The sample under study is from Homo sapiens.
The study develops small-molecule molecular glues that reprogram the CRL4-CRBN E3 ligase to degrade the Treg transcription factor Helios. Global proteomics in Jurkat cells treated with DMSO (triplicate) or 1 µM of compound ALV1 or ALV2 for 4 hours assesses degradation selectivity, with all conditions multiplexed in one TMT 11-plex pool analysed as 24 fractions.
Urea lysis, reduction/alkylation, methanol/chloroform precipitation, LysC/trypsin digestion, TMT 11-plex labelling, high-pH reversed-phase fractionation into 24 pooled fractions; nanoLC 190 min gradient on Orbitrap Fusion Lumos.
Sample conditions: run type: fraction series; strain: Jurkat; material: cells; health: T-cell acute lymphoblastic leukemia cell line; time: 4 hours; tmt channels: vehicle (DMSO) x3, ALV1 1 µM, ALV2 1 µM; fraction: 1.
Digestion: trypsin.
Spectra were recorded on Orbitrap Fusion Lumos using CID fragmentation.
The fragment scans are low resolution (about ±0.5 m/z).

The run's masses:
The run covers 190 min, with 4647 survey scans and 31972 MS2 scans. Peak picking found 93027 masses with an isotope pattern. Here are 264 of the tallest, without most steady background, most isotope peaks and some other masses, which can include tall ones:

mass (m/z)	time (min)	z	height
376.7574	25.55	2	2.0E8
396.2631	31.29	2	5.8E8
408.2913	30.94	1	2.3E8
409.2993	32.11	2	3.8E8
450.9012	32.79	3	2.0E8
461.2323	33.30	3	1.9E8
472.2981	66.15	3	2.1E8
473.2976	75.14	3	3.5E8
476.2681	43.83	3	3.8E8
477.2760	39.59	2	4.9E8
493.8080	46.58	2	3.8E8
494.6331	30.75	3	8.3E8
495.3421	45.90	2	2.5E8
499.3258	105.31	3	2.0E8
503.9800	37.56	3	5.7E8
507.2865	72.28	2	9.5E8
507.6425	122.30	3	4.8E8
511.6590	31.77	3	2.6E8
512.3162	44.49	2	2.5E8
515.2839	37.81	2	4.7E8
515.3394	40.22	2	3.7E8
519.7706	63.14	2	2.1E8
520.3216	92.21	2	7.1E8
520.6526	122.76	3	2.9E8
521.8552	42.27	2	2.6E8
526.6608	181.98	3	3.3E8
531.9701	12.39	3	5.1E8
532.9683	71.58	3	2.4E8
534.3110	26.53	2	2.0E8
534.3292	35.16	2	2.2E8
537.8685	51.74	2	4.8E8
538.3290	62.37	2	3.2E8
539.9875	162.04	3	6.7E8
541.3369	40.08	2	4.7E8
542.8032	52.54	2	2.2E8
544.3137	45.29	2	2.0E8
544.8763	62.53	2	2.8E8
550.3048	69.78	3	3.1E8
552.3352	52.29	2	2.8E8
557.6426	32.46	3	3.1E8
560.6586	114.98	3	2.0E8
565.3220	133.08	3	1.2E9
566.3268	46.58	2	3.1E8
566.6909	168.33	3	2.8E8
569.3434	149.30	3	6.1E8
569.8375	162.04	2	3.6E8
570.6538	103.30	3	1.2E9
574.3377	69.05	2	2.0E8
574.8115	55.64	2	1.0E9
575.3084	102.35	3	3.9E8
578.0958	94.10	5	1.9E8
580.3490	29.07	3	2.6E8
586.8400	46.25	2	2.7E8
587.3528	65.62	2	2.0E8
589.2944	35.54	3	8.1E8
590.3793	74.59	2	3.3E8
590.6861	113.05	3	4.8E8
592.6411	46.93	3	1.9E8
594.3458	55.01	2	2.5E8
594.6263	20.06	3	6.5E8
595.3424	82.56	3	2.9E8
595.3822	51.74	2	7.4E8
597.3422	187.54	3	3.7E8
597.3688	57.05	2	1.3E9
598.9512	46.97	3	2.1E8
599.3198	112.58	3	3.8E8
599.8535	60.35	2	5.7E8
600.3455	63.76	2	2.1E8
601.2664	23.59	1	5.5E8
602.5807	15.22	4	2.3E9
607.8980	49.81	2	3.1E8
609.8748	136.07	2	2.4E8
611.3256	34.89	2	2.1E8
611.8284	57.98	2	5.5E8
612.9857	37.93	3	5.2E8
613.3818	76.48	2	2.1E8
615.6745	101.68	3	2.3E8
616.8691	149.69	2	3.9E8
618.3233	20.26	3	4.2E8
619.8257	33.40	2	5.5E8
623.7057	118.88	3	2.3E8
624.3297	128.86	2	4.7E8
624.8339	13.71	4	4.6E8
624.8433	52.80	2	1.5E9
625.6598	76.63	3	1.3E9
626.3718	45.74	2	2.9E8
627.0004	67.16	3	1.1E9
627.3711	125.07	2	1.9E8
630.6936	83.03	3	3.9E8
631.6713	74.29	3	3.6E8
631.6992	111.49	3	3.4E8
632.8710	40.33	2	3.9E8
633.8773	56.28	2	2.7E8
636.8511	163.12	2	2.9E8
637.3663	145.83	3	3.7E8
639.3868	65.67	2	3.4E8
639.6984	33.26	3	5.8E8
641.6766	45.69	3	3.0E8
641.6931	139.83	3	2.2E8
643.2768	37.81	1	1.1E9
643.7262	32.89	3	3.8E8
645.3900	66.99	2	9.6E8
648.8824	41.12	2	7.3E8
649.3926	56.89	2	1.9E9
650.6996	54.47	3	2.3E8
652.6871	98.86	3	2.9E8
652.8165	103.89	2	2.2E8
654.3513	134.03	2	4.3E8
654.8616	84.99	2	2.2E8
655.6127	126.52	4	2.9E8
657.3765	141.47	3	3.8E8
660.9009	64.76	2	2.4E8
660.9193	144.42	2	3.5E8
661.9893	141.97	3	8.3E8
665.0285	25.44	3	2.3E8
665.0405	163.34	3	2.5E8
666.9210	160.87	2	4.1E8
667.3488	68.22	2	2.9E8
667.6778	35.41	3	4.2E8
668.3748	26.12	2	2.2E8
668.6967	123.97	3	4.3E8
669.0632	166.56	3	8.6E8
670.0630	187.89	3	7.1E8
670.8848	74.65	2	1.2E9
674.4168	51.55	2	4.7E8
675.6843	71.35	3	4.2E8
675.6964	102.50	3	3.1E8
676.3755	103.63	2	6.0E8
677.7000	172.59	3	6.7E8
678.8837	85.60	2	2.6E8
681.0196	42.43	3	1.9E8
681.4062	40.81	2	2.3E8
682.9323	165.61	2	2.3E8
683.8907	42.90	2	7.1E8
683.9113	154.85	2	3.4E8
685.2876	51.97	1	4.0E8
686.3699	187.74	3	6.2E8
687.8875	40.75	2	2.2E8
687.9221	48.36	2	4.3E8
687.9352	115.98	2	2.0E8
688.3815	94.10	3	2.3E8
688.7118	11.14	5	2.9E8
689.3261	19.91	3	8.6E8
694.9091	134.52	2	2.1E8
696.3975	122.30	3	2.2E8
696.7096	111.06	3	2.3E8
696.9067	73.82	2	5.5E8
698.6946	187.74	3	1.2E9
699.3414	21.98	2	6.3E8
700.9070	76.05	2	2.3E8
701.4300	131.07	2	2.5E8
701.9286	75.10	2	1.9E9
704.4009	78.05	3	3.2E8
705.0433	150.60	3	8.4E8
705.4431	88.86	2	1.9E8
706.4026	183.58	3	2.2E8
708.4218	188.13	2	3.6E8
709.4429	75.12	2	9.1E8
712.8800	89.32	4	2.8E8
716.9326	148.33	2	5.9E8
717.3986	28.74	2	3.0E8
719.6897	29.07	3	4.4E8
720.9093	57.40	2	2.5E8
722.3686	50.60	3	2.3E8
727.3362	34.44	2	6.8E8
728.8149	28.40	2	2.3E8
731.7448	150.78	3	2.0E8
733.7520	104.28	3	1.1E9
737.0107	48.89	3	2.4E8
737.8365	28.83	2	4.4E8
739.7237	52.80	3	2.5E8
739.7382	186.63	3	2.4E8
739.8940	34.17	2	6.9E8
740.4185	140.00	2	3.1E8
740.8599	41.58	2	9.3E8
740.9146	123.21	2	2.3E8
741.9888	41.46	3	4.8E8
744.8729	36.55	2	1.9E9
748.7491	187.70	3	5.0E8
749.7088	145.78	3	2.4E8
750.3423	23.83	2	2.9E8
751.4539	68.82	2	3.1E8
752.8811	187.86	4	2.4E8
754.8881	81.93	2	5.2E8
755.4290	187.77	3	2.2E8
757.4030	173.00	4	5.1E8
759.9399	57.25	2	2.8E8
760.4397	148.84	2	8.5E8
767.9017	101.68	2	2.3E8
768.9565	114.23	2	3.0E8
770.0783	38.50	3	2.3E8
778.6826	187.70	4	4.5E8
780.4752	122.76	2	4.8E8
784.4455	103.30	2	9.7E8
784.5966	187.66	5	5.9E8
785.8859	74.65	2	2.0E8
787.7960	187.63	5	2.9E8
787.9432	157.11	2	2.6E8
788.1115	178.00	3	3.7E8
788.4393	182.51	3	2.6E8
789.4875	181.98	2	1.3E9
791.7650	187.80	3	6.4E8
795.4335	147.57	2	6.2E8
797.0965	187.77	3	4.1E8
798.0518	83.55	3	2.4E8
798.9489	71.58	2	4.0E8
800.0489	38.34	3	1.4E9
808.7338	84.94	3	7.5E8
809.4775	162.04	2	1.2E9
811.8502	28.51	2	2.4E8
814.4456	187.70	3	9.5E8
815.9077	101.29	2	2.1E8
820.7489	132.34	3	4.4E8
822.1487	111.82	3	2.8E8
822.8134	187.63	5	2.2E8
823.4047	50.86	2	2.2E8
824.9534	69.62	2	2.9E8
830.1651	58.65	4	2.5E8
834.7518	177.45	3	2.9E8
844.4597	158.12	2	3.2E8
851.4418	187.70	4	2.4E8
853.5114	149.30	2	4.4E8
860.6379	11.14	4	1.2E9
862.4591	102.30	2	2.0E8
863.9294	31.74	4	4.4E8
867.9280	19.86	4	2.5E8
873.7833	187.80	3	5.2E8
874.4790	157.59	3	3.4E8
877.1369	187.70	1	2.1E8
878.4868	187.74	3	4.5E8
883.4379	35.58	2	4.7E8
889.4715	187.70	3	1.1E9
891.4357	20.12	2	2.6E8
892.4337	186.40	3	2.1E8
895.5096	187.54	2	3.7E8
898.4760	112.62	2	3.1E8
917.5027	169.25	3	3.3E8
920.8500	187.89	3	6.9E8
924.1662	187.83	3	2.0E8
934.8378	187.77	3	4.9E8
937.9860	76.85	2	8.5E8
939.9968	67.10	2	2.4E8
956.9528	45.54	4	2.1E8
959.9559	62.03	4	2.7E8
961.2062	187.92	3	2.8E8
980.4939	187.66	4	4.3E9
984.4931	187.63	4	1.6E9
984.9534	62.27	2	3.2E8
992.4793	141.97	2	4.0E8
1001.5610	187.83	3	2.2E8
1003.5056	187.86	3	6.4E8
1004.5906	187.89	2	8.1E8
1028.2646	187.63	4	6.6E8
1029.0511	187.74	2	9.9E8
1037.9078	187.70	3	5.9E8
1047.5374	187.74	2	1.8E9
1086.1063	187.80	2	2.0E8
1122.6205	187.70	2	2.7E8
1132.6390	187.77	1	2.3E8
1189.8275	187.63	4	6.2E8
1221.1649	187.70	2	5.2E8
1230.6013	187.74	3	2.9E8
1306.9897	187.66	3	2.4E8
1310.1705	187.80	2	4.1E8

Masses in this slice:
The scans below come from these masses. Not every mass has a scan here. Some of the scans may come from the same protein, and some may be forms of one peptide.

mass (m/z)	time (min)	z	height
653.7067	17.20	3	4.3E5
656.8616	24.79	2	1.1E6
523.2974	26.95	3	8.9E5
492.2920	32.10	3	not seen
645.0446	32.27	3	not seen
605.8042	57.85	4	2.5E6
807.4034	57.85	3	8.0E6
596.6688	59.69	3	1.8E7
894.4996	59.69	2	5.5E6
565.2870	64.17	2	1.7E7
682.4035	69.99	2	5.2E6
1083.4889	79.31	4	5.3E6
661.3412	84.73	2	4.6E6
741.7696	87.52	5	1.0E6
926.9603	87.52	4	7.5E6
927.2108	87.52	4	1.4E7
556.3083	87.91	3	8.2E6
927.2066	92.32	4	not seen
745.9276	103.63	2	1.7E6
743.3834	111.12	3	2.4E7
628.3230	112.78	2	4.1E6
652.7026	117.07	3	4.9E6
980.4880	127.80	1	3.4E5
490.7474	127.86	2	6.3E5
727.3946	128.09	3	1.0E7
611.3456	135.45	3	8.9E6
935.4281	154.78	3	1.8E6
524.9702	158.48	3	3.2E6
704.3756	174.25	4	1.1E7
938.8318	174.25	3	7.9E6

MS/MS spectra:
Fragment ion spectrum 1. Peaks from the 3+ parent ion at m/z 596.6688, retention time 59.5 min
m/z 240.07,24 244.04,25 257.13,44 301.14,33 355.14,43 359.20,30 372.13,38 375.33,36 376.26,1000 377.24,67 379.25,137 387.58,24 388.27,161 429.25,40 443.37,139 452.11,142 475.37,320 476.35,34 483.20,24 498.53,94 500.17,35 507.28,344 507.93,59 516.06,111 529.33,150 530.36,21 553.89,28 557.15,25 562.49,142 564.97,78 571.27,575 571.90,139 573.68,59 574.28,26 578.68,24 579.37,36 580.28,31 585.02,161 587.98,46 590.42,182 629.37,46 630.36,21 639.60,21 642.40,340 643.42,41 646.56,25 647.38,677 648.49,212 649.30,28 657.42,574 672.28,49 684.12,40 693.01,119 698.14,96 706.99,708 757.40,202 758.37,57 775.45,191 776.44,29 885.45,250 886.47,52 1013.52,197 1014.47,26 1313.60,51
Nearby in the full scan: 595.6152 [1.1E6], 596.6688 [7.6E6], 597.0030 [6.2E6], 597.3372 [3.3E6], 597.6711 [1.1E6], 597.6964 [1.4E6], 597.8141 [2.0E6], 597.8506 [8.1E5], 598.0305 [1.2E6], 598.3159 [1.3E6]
Fragment assignments: 376.26: y1 +K(tmt), 475.37: y2 +V, 590.42: y3 +D, 647.38: y4 +G, 775.45: y5 +Q, 452.11: y6²⁺ +Q, 516.06: y7²⁺ +Q, 529.33: b3 +(tmt)-EGL, 642.40: b4 +L, 757.40: b5 +D, 885.45: b6 +Q, 1013.52: b7 +Q, 507.28: b7²⁺, 571.27: b8²⁺ +Q, 1313.60: b10 +GD, 657.42: b10²⁺, 706.99: b11²⁺ +V, 629.37: y4-H2O, 498.53: b7-H2O²⁺, 562.49: b8-H2O²⁺, 698.14: b11-H2O²⁺, 379.25: b5²⁺ or y5-H2O²⁺, 388.27: a2 or y5²⁺, 443.37: b6²⁺ or y6-H2O²⁺, 377.24: y1+i, 476.35: y2+i, 530.36: b3+i, 643.42: b4+i, 648.49: y4+i, 776.44: y5+i, 1014.47: b7+i
Candidate: (tmt)-EGLLDQQQGDVK(tmt)
Conf.: 0.99
From: Unhealthy ribosome biogenesis protein 2 homolog (URB2, Q14146)

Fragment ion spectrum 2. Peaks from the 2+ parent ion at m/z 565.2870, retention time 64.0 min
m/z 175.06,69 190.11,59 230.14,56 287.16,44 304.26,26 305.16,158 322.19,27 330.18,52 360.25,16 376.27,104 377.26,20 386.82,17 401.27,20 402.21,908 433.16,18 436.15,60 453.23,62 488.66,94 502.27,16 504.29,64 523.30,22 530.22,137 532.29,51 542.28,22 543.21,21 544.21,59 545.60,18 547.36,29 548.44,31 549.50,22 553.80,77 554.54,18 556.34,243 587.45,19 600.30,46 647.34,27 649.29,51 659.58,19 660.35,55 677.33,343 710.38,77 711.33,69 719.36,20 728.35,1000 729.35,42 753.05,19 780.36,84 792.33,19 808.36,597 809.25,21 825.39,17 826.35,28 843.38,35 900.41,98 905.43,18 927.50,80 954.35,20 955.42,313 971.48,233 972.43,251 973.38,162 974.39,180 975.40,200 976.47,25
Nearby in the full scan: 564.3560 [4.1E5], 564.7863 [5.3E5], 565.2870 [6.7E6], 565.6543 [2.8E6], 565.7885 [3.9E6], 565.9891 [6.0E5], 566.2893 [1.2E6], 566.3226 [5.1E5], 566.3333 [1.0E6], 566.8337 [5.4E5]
Fragment assignments: 175.06: y1 +R, 322.19: y2 +F, 453.23: y3 +M, 600.30: y4 +F, 728.35: y5 +Q, 843.38: y6 +D, 287.16: b1 +(tmt)-G, 402.21: b2 +D, 530.22: b3 +Q, 677.33: b4 +F, 808.36: b5 +M, 955.42: b6 +F, 305.16: y2-NH3, 436.15: y3-NH3, 825.39: y6-H2O, 826.35: y6-NH3, 660.35: b4-NH3, 502.27: a3, 649.29: a4, 780.36: a5, 927.50: a6, 556.34: precursor-H2O²⁺, 729.35: y5+i, 809.25: b5+i
Candidate: (tmt)-GDQFMFR
Conf.: 0.99
From: Calcium/calmodulin-dependent protein kinase type IV (CAMK4, Q16566)

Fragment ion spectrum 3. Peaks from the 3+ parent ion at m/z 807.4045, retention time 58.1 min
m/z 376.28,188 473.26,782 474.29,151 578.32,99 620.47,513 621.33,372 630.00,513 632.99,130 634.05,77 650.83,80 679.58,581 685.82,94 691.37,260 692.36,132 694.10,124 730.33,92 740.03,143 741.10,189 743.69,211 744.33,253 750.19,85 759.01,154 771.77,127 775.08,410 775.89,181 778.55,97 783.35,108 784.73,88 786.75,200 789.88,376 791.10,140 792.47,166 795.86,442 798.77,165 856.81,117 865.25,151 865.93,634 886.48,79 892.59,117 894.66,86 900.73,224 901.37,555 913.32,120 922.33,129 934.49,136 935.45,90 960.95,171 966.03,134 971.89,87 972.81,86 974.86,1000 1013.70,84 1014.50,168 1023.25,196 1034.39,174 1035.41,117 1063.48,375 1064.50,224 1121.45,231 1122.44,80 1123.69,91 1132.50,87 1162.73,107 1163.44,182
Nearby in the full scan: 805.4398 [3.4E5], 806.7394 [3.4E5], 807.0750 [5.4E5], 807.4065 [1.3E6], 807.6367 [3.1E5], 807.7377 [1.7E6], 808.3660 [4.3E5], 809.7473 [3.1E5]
Fragment assignments: 376.28: y1 +K(tmt), 473.26: y2 +P, 620.47: y3 +F, 691.37: y4 +A, 934.49: y6 +NE, 1063.48: y7 +E, 650.83: y9²⁺ +HV, 694.10: y10²⁺ +S, 894.66: y14²⁺, 1034.39: b7, 1121.45: b8 +S, 630.00: b9²⁺ +H, 679.58: b10²⁺ +V, 744.33: b11²⁺ +E, 865.25: b13²⁺ +NE, 901.37: b14²⁺ +A, 974.86: b15²⁺ +F, 474.29: y2+i, 692.36: y4+i, 935.45: y6+i, 1035.41: b7+i, 1064.50: y7+i, 1122.44: b8+i
Candidate: (tmt)-QC(cam)DSSNISHVENEAFPK(tmt)
Conf.: 0.99
From: Centriolar coiled-coil protein of 110 kDa (CCP110, O43303)

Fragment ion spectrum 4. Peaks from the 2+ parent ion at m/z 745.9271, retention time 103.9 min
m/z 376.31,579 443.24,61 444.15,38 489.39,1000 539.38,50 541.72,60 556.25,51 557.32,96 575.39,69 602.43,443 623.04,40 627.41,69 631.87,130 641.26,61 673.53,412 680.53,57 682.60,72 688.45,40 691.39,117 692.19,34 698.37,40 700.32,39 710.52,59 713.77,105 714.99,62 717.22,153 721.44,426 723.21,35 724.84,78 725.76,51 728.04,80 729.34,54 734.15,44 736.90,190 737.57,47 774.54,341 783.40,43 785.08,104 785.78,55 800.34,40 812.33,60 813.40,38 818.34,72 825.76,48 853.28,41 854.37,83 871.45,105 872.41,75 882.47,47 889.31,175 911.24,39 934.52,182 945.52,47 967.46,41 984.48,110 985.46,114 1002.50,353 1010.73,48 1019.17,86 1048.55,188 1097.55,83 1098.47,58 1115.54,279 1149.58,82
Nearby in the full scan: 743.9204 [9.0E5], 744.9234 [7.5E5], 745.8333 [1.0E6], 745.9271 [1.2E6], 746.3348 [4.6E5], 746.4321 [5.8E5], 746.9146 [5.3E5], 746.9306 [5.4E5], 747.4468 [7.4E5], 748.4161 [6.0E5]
Fragment assignments: 376.31: y1 +K(tmt), 489.39: y2 +L, 602.43: y3 +I, 673.53: y4 +A, 774.54: y5 +T, 934.52: y6 +C(cam), 1048.55: y7 +N, 1149.58: y8 +T, 575.39: y8²⁺, 631.87: y9²⁺ +L, 443.24: b4, 557.32: b5 +N, 717.22: b6 +C(cam), 818.34: b7 +T, 889.31: b8 +A, 1002.50: b9 +I, 1115.54: b10 +L, 700.32: b6-NH3, 800.34: b7-H2O, 871.45: b8-H2O, 984.48: b9-H2O, 985.46: b9-NH3, 1097.55: b10-H2O, 736.90: precursor-H2O²⁺
Candidate: LDLTNC(cam)TAILK(tmt)
Conf.: 0.99
From: Kelch repeat and BTB domain-containing protein 7 (KBTBD7, Q8WVZ9) (or a close relative)

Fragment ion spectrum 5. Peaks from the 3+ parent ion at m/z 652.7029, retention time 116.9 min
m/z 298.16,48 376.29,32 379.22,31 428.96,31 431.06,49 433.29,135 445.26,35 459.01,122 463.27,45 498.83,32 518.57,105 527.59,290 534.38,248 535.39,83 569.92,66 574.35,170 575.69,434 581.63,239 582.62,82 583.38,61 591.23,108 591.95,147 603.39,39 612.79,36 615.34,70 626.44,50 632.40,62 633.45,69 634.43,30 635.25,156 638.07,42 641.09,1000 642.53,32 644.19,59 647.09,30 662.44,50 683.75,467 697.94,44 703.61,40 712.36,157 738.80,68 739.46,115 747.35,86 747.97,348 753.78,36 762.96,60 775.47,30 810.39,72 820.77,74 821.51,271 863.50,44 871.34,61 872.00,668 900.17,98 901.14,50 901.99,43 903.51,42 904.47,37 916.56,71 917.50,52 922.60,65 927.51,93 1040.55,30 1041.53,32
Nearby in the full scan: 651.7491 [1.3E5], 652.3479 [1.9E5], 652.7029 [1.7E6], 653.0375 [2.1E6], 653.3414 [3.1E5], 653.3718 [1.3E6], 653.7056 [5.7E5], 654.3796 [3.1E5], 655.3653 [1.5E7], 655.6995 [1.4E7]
Fragment assignments: 376.29: y1 +K(tmt), 433.29: y2 +G, 534.38: y3 +T, 633.45: y4 +V, 916.56: y6 +PW, 459.01: y6²⁺, 527.59: y7²⁺ +H, 683.75: y10²⁺ +ALQ, 747.35: y11²⁺ +Q, 581.63: y13³⁺ +TF, 463.27: b4, 775.47: b7 +QAL, 903.51: b8 +Q, 1040.55: b9 +H, 712.36: b12²⁺ +PWV, 518.57: y7-H2O²⁺, 298.16: b3-H2O, 445.26: b4-H2O, 574.35: b5-NH3, 591.23: b5 or y8²⁺, 535.39: y3+i, 634.43: y4+i, 917.50: y6+i
Candidate: LTTFQALQHPWVTGK(tmt)
Conf.: 0.99
From: Calcium/calmodulin-dependent protein kinase type IV (CAMK4, Q16566)

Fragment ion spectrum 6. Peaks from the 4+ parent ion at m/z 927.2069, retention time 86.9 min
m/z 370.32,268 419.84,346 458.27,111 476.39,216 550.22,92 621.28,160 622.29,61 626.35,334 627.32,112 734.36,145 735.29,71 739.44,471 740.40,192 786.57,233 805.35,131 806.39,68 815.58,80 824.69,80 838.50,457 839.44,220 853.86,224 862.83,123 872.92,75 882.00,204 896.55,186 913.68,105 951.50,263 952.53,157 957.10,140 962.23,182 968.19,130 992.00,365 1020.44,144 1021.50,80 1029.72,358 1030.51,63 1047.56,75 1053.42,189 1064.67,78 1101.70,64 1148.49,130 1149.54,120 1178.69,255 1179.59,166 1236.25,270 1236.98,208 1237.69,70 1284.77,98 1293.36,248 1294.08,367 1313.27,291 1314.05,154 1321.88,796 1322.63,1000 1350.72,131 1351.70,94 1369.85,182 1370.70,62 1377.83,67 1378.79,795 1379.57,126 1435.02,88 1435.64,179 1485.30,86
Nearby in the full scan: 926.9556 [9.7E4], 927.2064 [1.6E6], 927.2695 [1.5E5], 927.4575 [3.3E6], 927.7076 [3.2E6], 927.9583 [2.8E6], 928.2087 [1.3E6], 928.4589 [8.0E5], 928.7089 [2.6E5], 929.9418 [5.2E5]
Fragment assignments: 550.22: y4, 621.28: y5 +A, 734.36: y6 +L, 805.35: y7 +A, 1020.44: y9 +SQ, 1148.49: y11 +GA, 1029.72: y18²⁺, 1178.69: y21²⁺ +GQI, 1236.25: y22²⁺ +N(deam), 824.69: y22³⁺, 1293.36: y23²⁺ +N, 1321.88: y24²⁺ +G, 1435.02: y26²⁺ +II, 957.10: y26³⁺, 458.27: b2 +(tmt)-NN, 626.35: b4 +PA, 739.44: b5 +I, 838.50: b6 +V, 419.84: b6²⁺, 951.50: b7 +I, 1064.67: b8 +I, 1350.72: b11 +GNN(deam), 968.19: b25³⁺, 1047.56: b8-NH3, 622.29: y5+i, 627.32: b4+i, 735.29: y6+i, 740.40: b5+i, 806.39: y7+i, 839.44: b6+i, 952.53: b7+i, 1021.50: y9+i, 1149.54: y11+i, 1351.70: b11+i
Candidate: (tmt)-NNPAIVIIGNN(deam)GQIHYDHQNDGASQALASC(cam)QR
Conf.: 0.75
Lower-ranked matches: (tmt)-NNPAIVIIGN(deam)NGQIHYDHQNDGASQALASC(cam)QR (0.10)
From: Protein ERGIC-53 (LMAN1, P49257)

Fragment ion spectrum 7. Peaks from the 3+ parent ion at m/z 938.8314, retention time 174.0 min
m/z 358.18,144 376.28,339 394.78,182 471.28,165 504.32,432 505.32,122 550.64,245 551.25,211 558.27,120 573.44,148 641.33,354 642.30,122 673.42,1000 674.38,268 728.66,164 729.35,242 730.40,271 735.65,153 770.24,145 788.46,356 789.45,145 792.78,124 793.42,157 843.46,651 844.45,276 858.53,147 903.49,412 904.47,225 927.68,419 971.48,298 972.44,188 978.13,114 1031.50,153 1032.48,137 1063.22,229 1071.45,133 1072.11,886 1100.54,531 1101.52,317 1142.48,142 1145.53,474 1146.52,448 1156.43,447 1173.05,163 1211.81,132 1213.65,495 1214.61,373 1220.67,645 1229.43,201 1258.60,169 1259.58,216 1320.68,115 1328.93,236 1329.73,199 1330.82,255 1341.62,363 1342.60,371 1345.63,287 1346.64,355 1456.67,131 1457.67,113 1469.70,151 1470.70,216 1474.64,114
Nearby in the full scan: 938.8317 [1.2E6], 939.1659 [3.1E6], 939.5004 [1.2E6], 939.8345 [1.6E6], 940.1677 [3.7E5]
Fragment assignments: 376.28: y1 +K(tmt), 504.32: y2 +Q, 641.33: y3 +H, 788.46: y4 +F, 394.78: y4²⁺, 903.49: y5 +D, 1031.50: y6 +Q, 1145.53: y7 +N, 573.44: y7²⁺, 1258.60: y8 +L, 1345.63: y9 +S, 1071.45: y16²⁺, 1173.05: y18²⁺ +SD, 1229.43: y19²⁺ +L, 358.18: b1 +(tmt)-Q, 471.28: b2 +L, 558.27: b3 +S, 730.40: b5 +DG, 843.46: b6 +I, 971.48: b7 +Q, 1100.54: b8 +E, 1213.65: b9 +L, 1341.62: b10 +Q, 1469.70: b11 +Q, 735.65: b11²⁺, 1156.43: b18²⁺, 673.42: b4 or y9²⁺, 505.32: y2+i, 642.30: y3+i, 789.45: y4+i, 844.45: b6+i, 904.47: y5+i, 972.44: b7+i, 1101.52: b8+i, 1214.61: b9+i, 1342.60: b10+i
Candidate: (tmt)-QLSDGIQELQQSLNQDFHQK(tmt)
Conf.: 0.99
From: Kinetochore protein Nuf2 (NUF2, Q9BZD4)

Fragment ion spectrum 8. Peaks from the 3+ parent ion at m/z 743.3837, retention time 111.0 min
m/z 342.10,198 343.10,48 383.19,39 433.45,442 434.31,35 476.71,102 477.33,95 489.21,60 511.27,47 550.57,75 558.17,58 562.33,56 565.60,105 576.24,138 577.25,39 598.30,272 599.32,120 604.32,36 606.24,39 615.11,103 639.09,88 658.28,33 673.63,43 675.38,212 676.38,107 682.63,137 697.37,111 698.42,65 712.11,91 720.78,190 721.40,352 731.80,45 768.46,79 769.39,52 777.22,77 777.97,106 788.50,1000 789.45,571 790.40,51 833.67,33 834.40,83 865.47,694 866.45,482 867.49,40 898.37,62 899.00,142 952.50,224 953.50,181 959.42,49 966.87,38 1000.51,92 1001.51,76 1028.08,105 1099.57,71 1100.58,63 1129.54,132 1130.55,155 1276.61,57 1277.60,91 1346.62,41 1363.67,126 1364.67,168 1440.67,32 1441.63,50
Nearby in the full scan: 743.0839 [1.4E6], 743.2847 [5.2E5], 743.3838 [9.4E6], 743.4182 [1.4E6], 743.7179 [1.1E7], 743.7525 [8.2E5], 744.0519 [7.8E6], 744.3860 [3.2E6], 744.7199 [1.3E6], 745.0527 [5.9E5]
Fragment assignments: 383.19: y3 +AHR, 511.27: y4 +Q, 598.30: y5 +S, 697.37: y6 +V, 768.46: y7 +A, 865.47: y8 +P, 433.45: y8²⁺, 952.50: y9 +S, 476.71: y9²⁺, 1099.57: y10 +F, 550.57: y10²⁺, 615.11: y11²⁺ +E, 1440.67: y13 +PD, 720.78: y13²⁺, 604.32: b3 +(tmt)-C(cam)LT, 675.38: b4 +A, 788.50: b5 +L, 1000.51: b7 +PD, 1129.54: b8 +E, 1276.61: b9 +F, 639.09: b9²⁺, 1363.67: b10 +S, 682.63: b10²⁺, 576.24: a3 or y16³⁺, 599.32: y5+i, 676.38: b4+i, 698.42: y6+i, 789.45: b5+i, 866.45: y8+i
Candidate: (tmt)-C(cam)LTALPDEFSPAVSQAHR
Conf.: 0.99
From: E3 ubiquitin-protein ligase RNF213 (RNF213, Q63HN8)

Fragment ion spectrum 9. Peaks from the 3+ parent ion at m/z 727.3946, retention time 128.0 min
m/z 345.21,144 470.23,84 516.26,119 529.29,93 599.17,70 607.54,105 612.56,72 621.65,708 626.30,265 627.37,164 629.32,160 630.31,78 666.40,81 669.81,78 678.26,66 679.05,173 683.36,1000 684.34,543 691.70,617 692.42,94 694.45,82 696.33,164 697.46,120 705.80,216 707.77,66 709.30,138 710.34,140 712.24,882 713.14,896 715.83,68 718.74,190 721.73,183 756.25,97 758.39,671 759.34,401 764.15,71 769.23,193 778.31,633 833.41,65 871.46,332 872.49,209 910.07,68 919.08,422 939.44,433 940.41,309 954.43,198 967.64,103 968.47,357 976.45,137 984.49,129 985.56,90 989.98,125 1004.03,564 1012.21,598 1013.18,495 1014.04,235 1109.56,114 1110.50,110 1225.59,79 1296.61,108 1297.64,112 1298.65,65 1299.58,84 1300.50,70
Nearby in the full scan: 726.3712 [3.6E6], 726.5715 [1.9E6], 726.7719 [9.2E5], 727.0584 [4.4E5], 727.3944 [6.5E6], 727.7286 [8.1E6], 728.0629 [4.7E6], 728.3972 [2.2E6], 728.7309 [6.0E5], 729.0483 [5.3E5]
Fragment assignments: 529.29: y4, 626.30: y5 +P, 939.44: y8 +PDT, 470.23: y8²⁺, 599.17: y10²⁺ +TR, 712.24: y12²⁺ +LL, 833.41: y14²⁺ +LE, 345.21: b1 +(tmt)-D, 516.26: b3 +GN, 629.32: b4 +L, 758.39: b5 +E, 871.46: b6 +L, 984.49: b7 +L, 621.65: b9²⁺ +TR, 669.81: b10²⁺ +P, 778.31: b12²⁺ +DT, 968.47: b15²⁺ +PPW, 709.30: y6-H2O, 710.34: y6-NH3, 721.73: precursor-H2O³⁺, 630.31: b4+i, 759.34: b5+i, 872.49: b6+i, 940.41: y8+i, 985.56: b7+i
Candidate: (tmt)-DGNLELLTRPDTPPWAR
Conf.: 0.99
From: E3 ubiquitin-protein ligase RNF213 (RNF213, Q63HN8)

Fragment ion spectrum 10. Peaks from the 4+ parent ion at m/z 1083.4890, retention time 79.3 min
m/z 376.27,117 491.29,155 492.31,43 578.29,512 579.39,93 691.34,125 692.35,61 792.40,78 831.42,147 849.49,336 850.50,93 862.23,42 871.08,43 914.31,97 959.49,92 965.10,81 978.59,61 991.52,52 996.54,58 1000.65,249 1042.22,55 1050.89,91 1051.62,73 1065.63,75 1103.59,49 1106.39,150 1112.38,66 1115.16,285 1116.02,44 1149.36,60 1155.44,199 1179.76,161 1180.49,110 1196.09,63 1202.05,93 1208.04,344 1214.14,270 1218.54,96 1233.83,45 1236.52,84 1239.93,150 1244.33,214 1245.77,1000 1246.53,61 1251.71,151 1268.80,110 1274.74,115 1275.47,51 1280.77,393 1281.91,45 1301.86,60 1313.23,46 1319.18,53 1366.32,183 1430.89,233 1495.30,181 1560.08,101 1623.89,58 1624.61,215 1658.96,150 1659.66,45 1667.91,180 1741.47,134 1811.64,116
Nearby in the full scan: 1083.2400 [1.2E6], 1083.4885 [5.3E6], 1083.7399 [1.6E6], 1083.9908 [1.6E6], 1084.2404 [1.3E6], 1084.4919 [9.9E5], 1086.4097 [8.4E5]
Fragment assignments: 376.27: y1 +K(tmt), 491.29: y2 +D, 578.29: y3 +S, 691.34: y4 +L, 792.40: y5 +T, 849.49: y6 +G, 996.54: y7 +F, 959.49: b7, 1103.59: b9 +GS, 1218.54: b10 +D, 871.08: b15²⁺, 914.31: b16²⁺ +S, 965.10: b17²⁺ +T, 1000.65: b18²⁺ +A, 1050.89: b19²⁺ +T, 1115.16: b20²⁺ +Q, 1179.76: b21²⁺ +E, 1244.33: b22²⁺ +E, 1301.86: b23²⁺ +D, 1366.32: b24²⁺ +E, 1430.89: b25²⁺ +E, 1495.30: b26²⁺ +E, 1560.08: b27²⁺ +E, 1624.61: b28²⁺ +E, 1667.91: b29²⁺ +S, 1741.47: b30²⁺ +F, 831.42: y6-H2O, 978.59: y7-H2O, 1065.63: y8-H2O, 991.52: b18-H2O²⁺, 1658.96: b29-H2O²⁺, 492.31: y2+i, 579.39: y3+i, 692.35: y4+i, 850.50: y6+i
Candidate: (tmt)-QENTGSLGSDPSHSNSTATQEEDEEEEESFGTLSDK(tmt) as its M+1 isotope
Conf.: 0.95
From: Pentatricopeptide repeat-containing protein 1, mitochondrial (PTCD1, O75127)

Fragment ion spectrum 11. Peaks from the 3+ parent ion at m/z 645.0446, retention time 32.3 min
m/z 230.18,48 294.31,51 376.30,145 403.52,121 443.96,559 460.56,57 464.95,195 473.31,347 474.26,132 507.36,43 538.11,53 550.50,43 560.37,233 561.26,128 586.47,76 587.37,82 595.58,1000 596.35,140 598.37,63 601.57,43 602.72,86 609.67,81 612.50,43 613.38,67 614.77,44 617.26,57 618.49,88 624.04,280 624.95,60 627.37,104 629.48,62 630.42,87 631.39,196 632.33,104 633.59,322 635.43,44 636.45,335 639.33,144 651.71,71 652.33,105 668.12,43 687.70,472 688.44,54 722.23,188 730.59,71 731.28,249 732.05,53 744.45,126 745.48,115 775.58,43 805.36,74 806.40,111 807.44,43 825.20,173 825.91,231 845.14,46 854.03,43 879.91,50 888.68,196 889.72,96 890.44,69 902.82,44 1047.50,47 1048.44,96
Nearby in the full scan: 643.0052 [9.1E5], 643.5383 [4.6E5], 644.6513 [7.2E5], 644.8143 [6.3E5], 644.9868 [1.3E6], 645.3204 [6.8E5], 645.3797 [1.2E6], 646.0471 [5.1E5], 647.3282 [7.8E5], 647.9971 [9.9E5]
Fragment assignments: 376.30: y1 +K(tmt), 473.31: y2 +P, 560.37: y3 +S, 631.39: y4 +A, 744.45: y5 +L, 1047.50: y8 +STD, 587.37: b1 +(tmt)-K(tmt), 294.31: b1²⁺, 443.96: b4²⁺ +PSD, 595.58: b7²⁺ +STD, 652.33: b8²⁺ +L, 687.70: b9²⁺ +A, 731.28: b10²⁺ +S, 613.38: y4-H2O, 639.33: precursor-H2O³⁺, 474.26: y2+i, 632.33: y4+i
Candidate: (tmt)-K(tmt)PSDSTDLASPK(tmt)
Conf.: 0.99
From: Transcription factor E2F7 (E2F7, Q96AV8)

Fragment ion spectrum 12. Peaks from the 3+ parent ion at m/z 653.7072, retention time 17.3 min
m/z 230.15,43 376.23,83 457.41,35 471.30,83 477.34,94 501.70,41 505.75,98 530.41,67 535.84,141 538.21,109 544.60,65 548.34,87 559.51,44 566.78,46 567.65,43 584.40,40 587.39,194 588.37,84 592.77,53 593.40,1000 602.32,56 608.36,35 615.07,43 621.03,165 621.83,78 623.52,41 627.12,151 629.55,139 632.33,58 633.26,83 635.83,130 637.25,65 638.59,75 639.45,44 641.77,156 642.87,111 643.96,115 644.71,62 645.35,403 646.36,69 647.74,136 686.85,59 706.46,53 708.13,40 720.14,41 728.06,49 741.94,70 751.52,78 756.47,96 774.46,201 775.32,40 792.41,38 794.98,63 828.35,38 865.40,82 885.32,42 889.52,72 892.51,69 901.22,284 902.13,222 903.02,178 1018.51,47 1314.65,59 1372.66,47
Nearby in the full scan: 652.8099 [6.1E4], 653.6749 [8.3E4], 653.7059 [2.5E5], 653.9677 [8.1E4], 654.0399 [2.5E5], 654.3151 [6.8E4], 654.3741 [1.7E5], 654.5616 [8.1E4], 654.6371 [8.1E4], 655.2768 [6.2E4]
Fragment assignments: 376.23: y1 +K(tmt), 477.34: y2 +T, 548.34: y3 +A, 645.35: y4 +P, 774.46: y5 +E, 889.52: y6 +D, 1018.51: y7 +E, 638.59: y9²⁺ +QE, 1372.66: y10 +P, 686.85: y10²⁺, 587.39: b1 +(tmt)-K(tmt), 471.30: b4²⁺ +PQE, 535.84: b5²⁺ +E, 593.40: b6²⁺ +D, 1314.65: b7 +E, 706.46: b8²⁺ +P, 741.94: b9²⁺ +A, 792.41: b10²⁺ +T, 530.41: y3-H2O, 756.47: y5-H2O, 584.40: b6-H2O²⁺, 559.51: a1, 647.74: precursor-H2O³⁺, 588.37: b1+i, 646.36: y4+i, 775.32: y5+i
Candidate: (tmt)-K(tmt)PQEEDEPATK(tmt)
Conf.: 0.99
From: Transcription factor E2F7 (E2F7, Q96AV8)

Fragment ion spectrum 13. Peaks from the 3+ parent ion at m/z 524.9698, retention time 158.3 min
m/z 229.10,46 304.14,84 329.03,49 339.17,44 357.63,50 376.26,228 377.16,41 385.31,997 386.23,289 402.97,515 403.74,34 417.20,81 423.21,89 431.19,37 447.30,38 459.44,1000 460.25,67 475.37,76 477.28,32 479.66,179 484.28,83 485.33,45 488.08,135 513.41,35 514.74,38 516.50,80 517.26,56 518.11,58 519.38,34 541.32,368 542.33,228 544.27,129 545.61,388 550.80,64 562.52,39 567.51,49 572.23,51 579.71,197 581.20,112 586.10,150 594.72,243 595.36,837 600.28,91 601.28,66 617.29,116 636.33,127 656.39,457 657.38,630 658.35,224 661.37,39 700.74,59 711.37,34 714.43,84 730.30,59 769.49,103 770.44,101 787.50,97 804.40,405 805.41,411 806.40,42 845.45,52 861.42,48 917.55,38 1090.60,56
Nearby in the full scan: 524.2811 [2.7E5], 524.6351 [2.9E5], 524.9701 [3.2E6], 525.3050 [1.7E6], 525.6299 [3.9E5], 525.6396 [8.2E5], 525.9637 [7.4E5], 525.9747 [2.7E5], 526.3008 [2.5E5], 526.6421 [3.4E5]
Fragment assignments: 484.28: y4, 541.32: y5 +G, 656.39: y6 +D, 769.49: y7 +L, 544.27: b3 +(tmt)-AQD, 657.38: b4 +L, 804.40: b5 +F, 402.97: b5²⁺, 917.55: b6 +L, 459.44: b6²⁺, 545.61: b8²⁺ +DG, 594.72: b9²⁺ +V, 376.26: y7-H2O²⁺, 787.50: b5-NH3, 586.10: b9-H2O²⁺, 385.31: y3 or y7²⁺, 658.35: b4+i
Candidate: (tmt)-AQDLFLDGVPLR
Conf.: 0.99
From: E3 ubiquitin-protein ligase RNF213 (RNF213, Q63HN8)

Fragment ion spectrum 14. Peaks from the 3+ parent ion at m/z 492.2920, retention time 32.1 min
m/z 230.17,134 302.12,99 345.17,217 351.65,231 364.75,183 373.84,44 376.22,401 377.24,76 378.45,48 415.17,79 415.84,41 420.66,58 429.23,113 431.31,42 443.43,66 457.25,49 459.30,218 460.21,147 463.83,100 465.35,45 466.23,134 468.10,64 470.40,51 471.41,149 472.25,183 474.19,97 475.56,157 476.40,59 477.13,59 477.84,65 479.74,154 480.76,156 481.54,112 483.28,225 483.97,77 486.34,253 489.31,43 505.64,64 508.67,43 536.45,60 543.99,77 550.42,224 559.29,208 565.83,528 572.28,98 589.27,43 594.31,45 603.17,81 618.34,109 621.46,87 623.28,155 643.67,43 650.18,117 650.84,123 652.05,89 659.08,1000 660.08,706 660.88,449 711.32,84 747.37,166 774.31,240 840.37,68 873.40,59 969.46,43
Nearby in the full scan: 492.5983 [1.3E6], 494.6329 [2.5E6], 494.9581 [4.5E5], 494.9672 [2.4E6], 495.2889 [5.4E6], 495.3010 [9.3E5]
Fragment assignments: 376.22: y1 +K(tmt), 489.31: y2 +L, 618.34: y3 +E, 747.37: y4 +E, 302.12: y5³⁺ +R, 565.83: y7²⁺ +NL, 345.17: b1 +(tmt)-D, 459.30: b2 +N, 572.28: b3 +L, 364.75: b4²⁺ +R, 429.23: b5²⁺ +E, 550.42: b7²⁺ +EL, 471.41: y2-H2O, 472.25: y2-NH3, 969.46: b6-NH3, 431.31: a2, 486.34: precursor-H2O³⁺, 377.24: y1+i
Candidate: (tmt)-DNLREELK(tmt)
Conf.: 0.99
From: Coiled-coil domain-containing protein 186 (CCDC186, Q7Z3E2)

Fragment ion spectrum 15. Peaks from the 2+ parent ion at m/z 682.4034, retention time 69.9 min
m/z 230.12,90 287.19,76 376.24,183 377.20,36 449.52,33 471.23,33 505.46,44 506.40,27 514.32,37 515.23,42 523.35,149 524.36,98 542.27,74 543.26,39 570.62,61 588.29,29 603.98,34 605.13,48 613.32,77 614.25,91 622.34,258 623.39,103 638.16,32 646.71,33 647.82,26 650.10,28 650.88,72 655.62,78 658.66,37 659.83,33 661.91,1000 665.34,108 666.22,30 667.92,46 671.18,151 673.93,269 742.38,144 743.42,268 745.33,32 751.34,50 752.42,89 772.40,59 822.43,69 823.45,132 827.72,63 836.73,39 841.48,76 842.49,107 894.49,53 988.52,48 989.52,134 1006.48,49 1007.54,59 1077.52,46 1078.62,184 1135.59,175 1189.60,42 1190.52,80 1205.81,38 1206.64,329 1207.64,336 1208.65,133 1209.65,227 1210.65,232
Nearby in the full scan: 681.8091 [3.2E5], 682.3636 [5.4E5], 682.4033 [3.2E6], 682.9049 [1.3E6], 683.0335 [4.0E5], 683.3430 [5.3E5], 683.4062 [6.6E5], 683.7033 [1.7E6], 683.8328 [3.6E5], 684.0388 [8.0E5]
Fragment assignments: 376.24: y1 +K(tmt), 523.35: y2 +F, 622.34: y3 +V, 751.34: y4 +E, 822.43: y5 +A, 1077.52: y8 +PSA, 287.19: b1 +(tmt)-G, 471.23: b3 +PS, 542.27: b4 +A, 613.32: b5 +A, 742.38: b6 +E, 841.48: b7 +V, 988.52: b8 +F, 505.46: y2-H2O, 823.45: b7-H2O, 514.32: a4, 377.20: y1+i, 623.39: y3+i
Candidate: (tmt)-GPSAAEVFK(tmt)
Conf.: 0.99
From: Kelch repeat and BTB domain-containing protein 7 (KBTBD7, Q8WVZ9) (or a close relative)

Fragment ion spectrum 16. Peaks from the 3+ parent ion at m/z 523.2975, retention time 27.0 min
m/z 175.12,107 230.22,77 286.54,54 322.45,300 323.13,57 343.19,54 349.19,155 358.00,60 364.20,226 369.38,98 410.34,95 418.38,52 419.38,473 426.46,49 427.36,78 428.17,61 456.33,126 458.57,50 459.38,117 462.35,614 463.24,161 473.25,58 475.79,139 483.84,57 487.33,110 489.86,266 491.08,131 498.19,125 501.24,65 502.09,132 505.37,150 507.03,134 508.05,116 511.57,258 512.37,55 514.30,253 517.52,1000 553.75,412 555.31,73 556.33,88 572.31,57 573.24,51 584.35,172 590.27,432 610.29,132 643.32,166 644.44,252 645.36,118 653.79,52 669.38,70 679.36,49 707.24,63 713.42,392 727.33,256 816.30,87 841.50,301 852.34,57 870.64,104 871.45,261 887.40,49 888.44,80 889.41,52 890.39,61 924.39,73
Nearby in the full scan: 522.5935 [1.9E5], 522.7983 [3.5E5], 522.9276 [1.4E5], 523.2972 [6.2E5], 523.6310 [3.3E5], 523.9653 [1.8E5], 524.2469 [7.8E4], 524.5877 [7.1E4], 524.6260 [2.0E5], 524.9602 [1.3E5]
Fragment assignments: 175.12: y1 +R, 349.19: y3 +SS, 462.35: y4 +L, 590.27: y5 +Q, 727.33: y6 +H, 364.20: y6²⁺, 343.19: b1 +(tmt)-L, 456.33: b2 +L, 584.35: b3 +Q, 713.42: b4 +E, 841.50: b5 +Q, 489.86: b6²⁺ +H, 553.75: b7²⁺ +Q, 610.29: b8²⁺ +L, 653.79: b9²⁺ +S, 572.31: y5-H2O, 419.38: y7-H2O²⁺, 483.84: y8-H2O²⁺, 556.33: a3, 517.52: precursor-H2O³⁺, 463.24: y4+i
Candidate: (tmt)-LLQEQHQLSSR
Conf.: 0.99
From: E3 ubiquitin-protein ligase RNF213 (RNF213, Q63HN8)

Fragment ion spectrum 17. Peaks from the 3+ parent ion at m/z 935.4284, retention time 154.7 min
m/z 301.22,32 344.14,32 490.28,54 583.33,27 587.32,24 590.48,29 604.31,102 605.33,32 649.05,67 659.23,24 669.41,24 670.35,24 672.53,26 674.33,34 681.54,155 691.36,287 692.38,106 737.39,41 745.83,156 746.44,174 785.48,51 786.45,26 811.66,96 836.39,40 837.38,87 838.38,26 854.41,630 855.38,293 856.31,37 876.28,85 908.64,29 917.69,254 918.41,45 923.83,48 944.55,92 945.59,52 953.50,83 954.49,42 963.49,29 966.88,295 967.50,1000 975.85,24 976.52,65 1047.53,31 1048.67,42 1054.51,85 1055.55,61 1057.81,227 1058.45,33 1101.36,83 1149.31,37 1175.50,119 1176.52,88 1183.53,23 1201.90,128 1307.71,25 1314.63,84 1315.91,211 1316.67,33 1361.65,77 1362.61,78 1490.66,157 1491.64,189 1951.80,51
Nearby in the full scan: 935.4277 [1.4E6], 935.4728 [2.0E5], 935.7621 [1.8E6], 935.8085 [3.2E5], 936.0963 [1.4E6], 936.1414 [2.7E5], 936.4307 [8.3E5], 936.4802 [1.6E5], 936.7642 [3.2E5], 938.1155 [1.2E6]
Fragment assignments: 490.28: y4, 604.31: y5 +N, 691.36: y6 +S, 854.41: y7 +Y, 953.50: y8 +V, 1054.51: y9 +T, 1183.53: y10 +E, 1314.63: y11 +M, 301.22: b1 +(tmt)-A, 583.33: b4 +PNA, 670.35: b5 +S, 785.48: b6 +D, 1047.53: b8 +FD, 1175.50: b9 +Q, 1361.65: b10 +W, 681.54: b10²⁺, 1490.66: b11 +E, 745.83: b11²⁺, 811.66: b12²⁺ +M, 876.28: b13²⁺ +E, 1057.81: b16²⁺ +TVY, 1101.36: b17²⁺ +S, 1201.90: b19²⁺ +NS, 1315.91: b21²⁺ +EV, 587.32: y5-NH3, 674.33: y6-NH3, 836.39: y7-H2O, 837.38: y7-NH3, 917.69: b14-H2O²⁺, 966.88: b15-H2O²⁺, 1048.67: b16-H2O²⁺, 605.33: y5+i, 692.38: y6+i, 786.45: b6+i, 838.38: y7-NH3+i, 855.38: y7+i, 954.49: y8+i, 1055.55: y9+i, 1176.52: b9+i, 1362.61: b10+i
Candidate: (tmt)-APNASDFDQWEMETVYSNSEVR
Conf.: 0.99
From: Centriolar coiled-coil protein of 110 kDa (CCP110, O43303)

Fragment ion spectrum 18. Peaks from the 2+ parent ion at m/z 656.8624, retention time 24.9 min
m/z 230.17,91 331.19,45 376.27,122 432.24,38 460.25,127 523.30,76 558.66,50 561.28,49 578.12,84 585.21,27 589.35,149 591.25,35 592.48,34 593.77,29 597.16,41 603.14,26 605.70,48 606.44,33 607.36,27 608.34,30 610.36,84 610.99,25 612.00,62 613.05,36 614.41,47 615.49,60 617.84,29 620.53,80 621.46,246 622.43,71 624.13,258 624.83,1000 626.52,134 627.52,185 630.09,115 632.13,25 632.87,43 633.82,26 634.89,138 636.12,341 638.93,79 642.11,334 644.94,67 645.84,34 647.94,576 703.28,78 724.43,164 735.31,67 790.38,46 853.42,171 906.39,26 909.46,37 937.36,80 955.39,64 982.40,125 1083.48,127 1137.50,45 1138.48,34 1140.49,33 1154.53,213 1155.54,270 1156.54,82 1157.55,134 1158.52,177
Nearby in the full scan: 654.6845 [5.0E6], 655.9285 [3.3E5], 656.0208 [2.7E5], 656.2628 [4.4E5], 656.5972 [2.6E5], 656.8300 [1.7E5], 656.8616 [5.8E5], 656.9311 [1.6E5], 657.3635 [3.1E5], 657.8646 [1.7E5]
Fragment assignments: 376.27: y1 +K(tmt), 523.30: y2 +F, 610.36: y3 +S, 724.43: y4 +N, 853.42: y5 +E, 982.40: y6 +E, 331.19: b1 +(tmt)-T, 460.25: b2 +E, 589.35: b3 +E, 703.28: b4 +N, 790.38: b5 +S, 937.36: b6 +F, 432.24: a2, 561.28: a3, 909.46: a6, 647.94: precursor-H2O²⁺
Candidate: (tmt)-TEENSFK(tmt)
Conf.: 0.99
From: Kinetochore protein Nuf2 (NUF2, Q9BZD4)

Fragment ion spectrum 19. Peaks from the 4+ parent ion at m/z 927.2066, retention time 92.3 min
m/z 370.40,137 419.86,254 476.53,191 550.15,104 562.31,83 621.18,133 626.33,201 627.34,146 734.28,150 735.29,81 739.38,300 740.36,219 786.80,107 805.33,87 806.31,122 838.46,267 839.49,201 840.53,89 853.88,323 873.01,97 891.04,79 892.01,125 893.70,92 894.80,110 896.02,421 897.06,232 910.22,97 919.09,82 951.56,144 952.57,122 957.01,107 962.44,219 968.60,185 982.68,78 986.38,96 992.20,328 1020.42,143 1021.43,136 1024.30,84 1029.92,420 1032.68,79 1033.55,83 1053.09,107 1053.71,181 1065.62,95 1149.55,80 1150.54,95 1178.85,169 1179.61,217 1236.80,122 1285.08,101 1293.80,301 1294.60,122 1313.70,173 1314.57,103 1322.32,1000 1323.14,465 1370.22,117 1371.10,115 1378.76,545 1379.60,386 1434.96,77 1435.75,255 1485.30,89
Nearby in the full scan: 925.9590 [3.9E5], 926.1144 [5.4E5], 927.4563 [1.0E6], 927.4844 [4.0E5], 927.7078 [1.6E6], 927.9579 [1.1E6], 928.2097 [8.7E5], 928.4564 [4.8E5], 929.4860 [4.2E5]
Fragment assignments: 550.15: y4, 621.18: y5 +A, 734.28: y6 +L, 805.33: y7 +A, 1020.42: y9 +SQ, 1029.92: y18²⁺, 1178.85: y21²⁺ +GQI, 1065.62: b8, 1236.80: b10 +GN, 893.70: b15²⁺, 1032.68: b17²⁺ +YD, 853.88: b21³⁺, 896.02: b23³⁺ +GA, 1053.09: b28³⁺, 735.29: y6+i
Candidate: (tmt)-N(deam)NPAIVIIGNNGQIHYDHQNDGASQALASC(cam)QR
Conf.: 0.30
Lower-ranked matches: (tmt)-NNPAIVIIGNNGQIHYDHQNDGASQ(deam)ALASC(cam)QR (0.15); (tmt)-NN(deam)PAIVIIGNNGQIHYDHQNDGASQALASC(cam)QR (0.15); (tmt)-NNPAIVIIGNN(deam)GQIHYDHQNDGASQALASC(cam)QR (0.10); something else (0.30)
From: Protein ERGIC-53 (LMAN1, P49257), if the peptide is right

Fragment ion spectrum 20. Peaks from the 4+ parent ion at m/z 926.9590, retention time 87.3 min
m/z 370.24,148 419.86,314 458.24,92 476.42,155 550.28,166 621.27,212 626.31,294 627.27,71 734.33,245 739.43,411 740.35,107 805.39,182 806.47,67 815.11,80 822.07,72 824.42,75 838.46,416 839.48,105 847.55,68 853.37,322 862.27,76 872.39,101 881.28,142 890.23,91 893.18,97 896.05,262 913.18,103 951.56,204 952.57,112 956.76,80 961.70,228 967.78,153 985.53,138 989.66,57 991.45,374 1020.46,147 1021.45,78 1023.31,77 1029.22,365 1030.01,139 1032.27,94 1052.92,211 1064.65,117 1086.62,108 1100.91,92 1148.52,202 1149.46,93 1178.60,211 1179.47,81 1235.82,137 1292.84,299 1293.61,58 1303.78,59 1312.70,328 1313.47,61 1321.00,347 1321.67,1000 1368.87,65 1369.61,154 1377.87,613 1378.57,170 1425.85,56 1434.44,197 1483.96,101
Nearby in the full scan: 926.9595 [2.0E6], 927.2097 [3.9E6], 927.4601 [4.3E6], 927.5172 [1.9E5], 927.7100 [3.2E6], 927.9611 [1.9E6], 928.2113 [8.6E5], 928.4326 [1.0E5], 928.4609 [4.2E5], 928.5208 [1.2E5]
Fragment assignments: 550.28: y4, 621.27: y5 +A, 734.33: y6 +L, 805.39: y7 +A, 1020.46: y9 +SQ, 1148.52: y11 +GA, 822.07: y15²⁺, 1178.60: y21²⁺, 1292.84: y23²⁺ +NN, 862.27: y23³⁺, 1321.00: y24²⁺ +G, 881.28: y24³⁺, 1377.87: y25²⁺ +I, 1434.44: y26²⁺ +I, 956.76: y26³⁺, 1483.96: y27²⁺ +V, 989.66: y27³⁺, 458.24: b2 +(tmt)-NN, 626.31: b4 +PA, 739.43: b5 +I, 370.24: b5²⁺, 838.46: b6 +V, 419.86: b6²⁺, 951.56: b7 +I, 476.42: b7²⁺, 1064.65: b8 +I, 893.18: b15²⁺, 1032.27: b17²⁺ +YD, 1100.91: b18²⁺ +H, 853.37: b21³⁺ +QND, 872.39: b22³⁺ +G, 896.05: b23³⁺ +A, 967.78: b25³⁺ +SQ, 991.45: b26³⁺ +A, 1029.22: y18²⁺ or b27³⁺, 1235.82: y22²⁺ or b10, 627.27: b4+i, 740.35: b5+i, 806.47: y7+i, 839.48: b6+i, 952.57: b7+i, 1021.45: y9+i, 1149.46: y11+i
Candidate: (tmt)-NNPAIVIIGNNGQIHYDHQNDGASQALASC(cam)QR
Conf.: 0.99
From: Protein ERGIC-53 (LMAN1, P49257)

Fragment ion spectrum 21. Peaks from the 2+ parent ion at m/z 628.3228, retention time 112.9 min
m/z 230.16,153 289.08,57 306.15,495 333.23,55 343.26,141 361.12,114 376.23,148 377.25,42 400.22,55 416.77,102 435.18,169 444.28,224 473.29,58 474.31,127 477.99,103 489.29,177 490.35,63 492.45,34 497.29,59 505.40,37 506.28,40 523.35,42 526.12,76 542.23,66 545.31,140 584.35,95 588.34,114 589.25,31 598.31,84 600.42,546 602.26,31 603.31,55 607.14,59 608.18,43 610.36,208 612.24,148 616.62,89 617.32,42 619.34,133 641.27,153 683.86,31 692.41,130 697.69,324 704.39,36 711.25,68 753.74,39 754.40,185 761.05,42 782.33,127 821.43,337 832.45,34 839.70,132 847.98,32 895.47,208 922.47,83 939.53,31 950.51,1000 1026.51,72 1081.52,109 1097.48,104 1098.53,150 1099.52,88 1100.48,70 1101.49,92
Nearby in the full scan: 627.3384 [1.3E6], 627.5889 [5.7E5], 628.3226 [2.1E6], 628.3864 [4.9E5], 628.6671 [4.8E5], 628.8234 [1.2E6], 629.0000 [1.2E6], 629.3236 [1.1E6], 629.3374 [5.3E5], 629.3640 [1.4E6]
Fragment assignments: 306.15: y2 +MR, 435.18: y3 +E, 711.25: y5 +FE, 782.33: y6 +A, 895.47: y7 +L, 361.12: b1 +(tmt)-M, 474.31: b2 +L, 545.31: b3 +A, 692.41: b4 +F, 821.43: b5 +E, 950.51: b6 +E, 1081.52: b7 +M, 289.08: y2-NH3, 333.23: a1, 922.47: a6, 619.34: precursor-H2O²⁺
Candidate: (tmt)-MLAFEEMR
Conf.: 0.99
From: Centriolar coiled-coil protein of 110 kDa (CCP110, O43303)

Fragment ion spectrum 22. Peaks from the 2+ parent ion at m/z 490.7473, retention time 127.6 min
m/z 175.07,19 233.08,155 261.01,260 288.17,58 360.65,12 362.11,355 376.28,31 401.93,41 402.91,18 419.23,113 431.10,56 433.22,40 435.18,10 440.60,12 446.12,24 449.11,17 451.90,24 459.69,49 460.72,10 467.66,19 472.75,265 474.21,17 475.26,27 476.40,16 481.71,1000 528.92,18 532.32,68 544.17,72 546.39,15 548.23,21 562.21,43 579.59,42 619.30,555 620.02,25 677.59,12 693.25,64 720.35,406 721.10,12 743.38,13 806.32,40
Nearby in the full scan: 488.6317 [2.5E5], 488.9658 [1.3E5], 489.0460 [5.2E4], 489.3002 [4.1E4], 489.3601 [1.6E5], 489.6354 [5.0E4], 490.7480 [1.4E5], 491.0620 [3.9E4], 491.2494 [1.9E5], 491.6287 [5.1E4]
Fragment assignments: 175.07: y1 +R, 419.23: y3 +FP, 619.30: y5 +LS, 720.35: y6 +T, 261.01: b2 +ME, 362.11: b3 +T, 475.26: b4 +L, 562.21: b5 +S, 806.32: b7 +FP, 544.17: b5-H2O, 233.08: a2, 481.71: precursor-H2O²⁺
Candidate: METLSFPR
Conf.: 0.90
From: Kinetochore protein Nuf2 (NUF2, Q9BZD4)

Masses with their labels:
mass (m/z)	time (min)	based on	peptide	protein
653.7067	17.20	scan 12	(tmt)-K(tmt)PQEEDEPATK(tmt)	E2F7
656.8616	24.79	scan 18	(tmt)-TEENSFK(tmt)	NUF2
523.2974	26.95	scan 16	(tmt)-LLQEQHQLSSR	RNF213
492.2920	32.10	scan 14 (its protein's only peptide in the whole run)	(tmt)-DNLREELK(tmt)	CCDC186 (rests on one peptide)
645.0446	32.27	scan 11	(tmt)-K(tmt)PSDSTDLASPK(tmt)	E2F7
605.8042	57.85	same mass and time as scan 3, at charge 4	(tmt)-QC(cam)DSSNISHVENEAFPK(tmt)	CCP110
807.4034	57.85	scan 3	(tmt)-QC(cam)DSSNISHVENEAFPK(tmt)	CCP110
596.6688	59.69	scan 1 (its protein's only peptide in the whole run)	(tmt)-EGLLDQQQGDVK(tmt)	URB2 (rests on one peptide)
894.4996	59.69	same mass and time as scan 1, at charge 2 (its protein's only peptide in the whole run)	(tmt)-EGLLDQQQGDVK(tmt)	URB2 (rests on one peptide)
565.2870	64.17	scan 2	(tmt)-GDQFMFR	CAMK4
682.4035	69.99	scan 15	(tmt)-GPSAAEVFK(tmt)	KBTBD7 (or a close relative)
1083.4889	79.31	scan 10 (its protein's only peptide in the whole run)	(tmt)-QENTGSLGSDPSHSNSTATQEEDEEEEESFGTLSDK(tmt) as its M+1 isotope	PTCD1 (rests on one peptide)
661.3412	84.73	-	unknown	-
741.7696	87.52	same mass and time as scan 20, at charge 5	(tmt)-NNPAIVIIGNNGQIHYDHQNDGASQALASC(cam)QR	LMAN1
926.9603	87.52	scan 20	(tmt)-NNPAIVIIGNNGQIHYDHQNDGASQALASC(cam)QR	LMAN1
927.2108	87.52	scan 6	(tmt)-NNPAIVIIGNN(deam)GQIHYDHQNDGASQALASC(cam)QR (site uncertain)	LMAN1
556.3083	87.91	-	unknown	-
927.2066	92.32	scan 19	(tmt)-N(deam)NPAIVIIGNNGQIHYDHQNDGASQALASC(cam)QR (only a guess)	LMAN1, if the peptide is right
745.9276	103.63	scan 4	LDLTNC(cam)TAILK(tmt)	KBTBD7 (or a close relative)
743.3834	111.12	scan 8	(tmt)-C(cam)LTALPDEFSPAVSQAHR	RNF213
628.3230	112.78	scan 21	(tmt)-MLAFEEMR	CCP110
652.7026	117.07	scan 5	LTTFQALQHPWVTGK(tmt)	CAMK4
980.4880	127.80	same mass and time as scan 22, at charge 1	METLSFPR	NUF2
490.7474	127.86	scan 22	METLSFPR	NUF2
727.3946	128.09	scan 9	(tmt)-DGNLELLTRPDTPPWAR	RNF213
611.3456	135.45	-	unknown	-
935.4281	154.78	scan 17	(tmt)-APNASDFDQWEMETVYSNSEVR	CCP110
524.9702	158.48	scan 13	(tmt)-AQDLFLDGVPLR	RNF213
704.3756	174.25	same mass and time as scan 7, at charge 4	(tmt)-QLSDGIQELQQSLNQDFHQK(tmt)	NUF2
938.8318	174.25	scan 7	(tmt)-QLSDGIQELQQSLNQDFHQK(tmt)	NUF2

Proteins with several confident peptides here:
- Scans 2 and 5: 2 peptides of Calcium/calmodulin-dependent protein kinase type IV (CAMK4, Q16566). These scans cover residues 246-252 and 289-303 of its 473 residues.
- Scans 3, 17 and 21: 3 peptides of Centriolar coiled-coil protein of 110 kDa (CCP110, O43303). These scans cover residues 94-115, 173-189 and 649-656 of its 1012 residues.
- Scans 4 and 15: 2 peptides of Kelch repeat and BTB domain-containing protein 7 (KBTBD7, Q8WVZ9). These scans cover residues 168-178 and 255-263 of its 684 residues. Each could also come from a close relative.
- Scans 7, 18 and 22: 3 peptides of Kinetochore protein Nuf2 (NUF2, Q9BZD4). These scans cover residues 1-8, 182-201 and 336-342 of its 464 residues.
- Scans 8, 9, 13 and 16: 4 peptides of E3 ubiquitin-protein ligase RNF213 (RNF213, Q63HN8). These scans cover residues 2728-2739, 3646-3662, 4035-4052 and 4649-4659 of its 5207 residues.
- Scans 11 and 12: 2 peptides of Transcription factor E2F7 (E2F7, Q96AV8). These scans cover residues 601-611 and 629-640 of its 911 residues.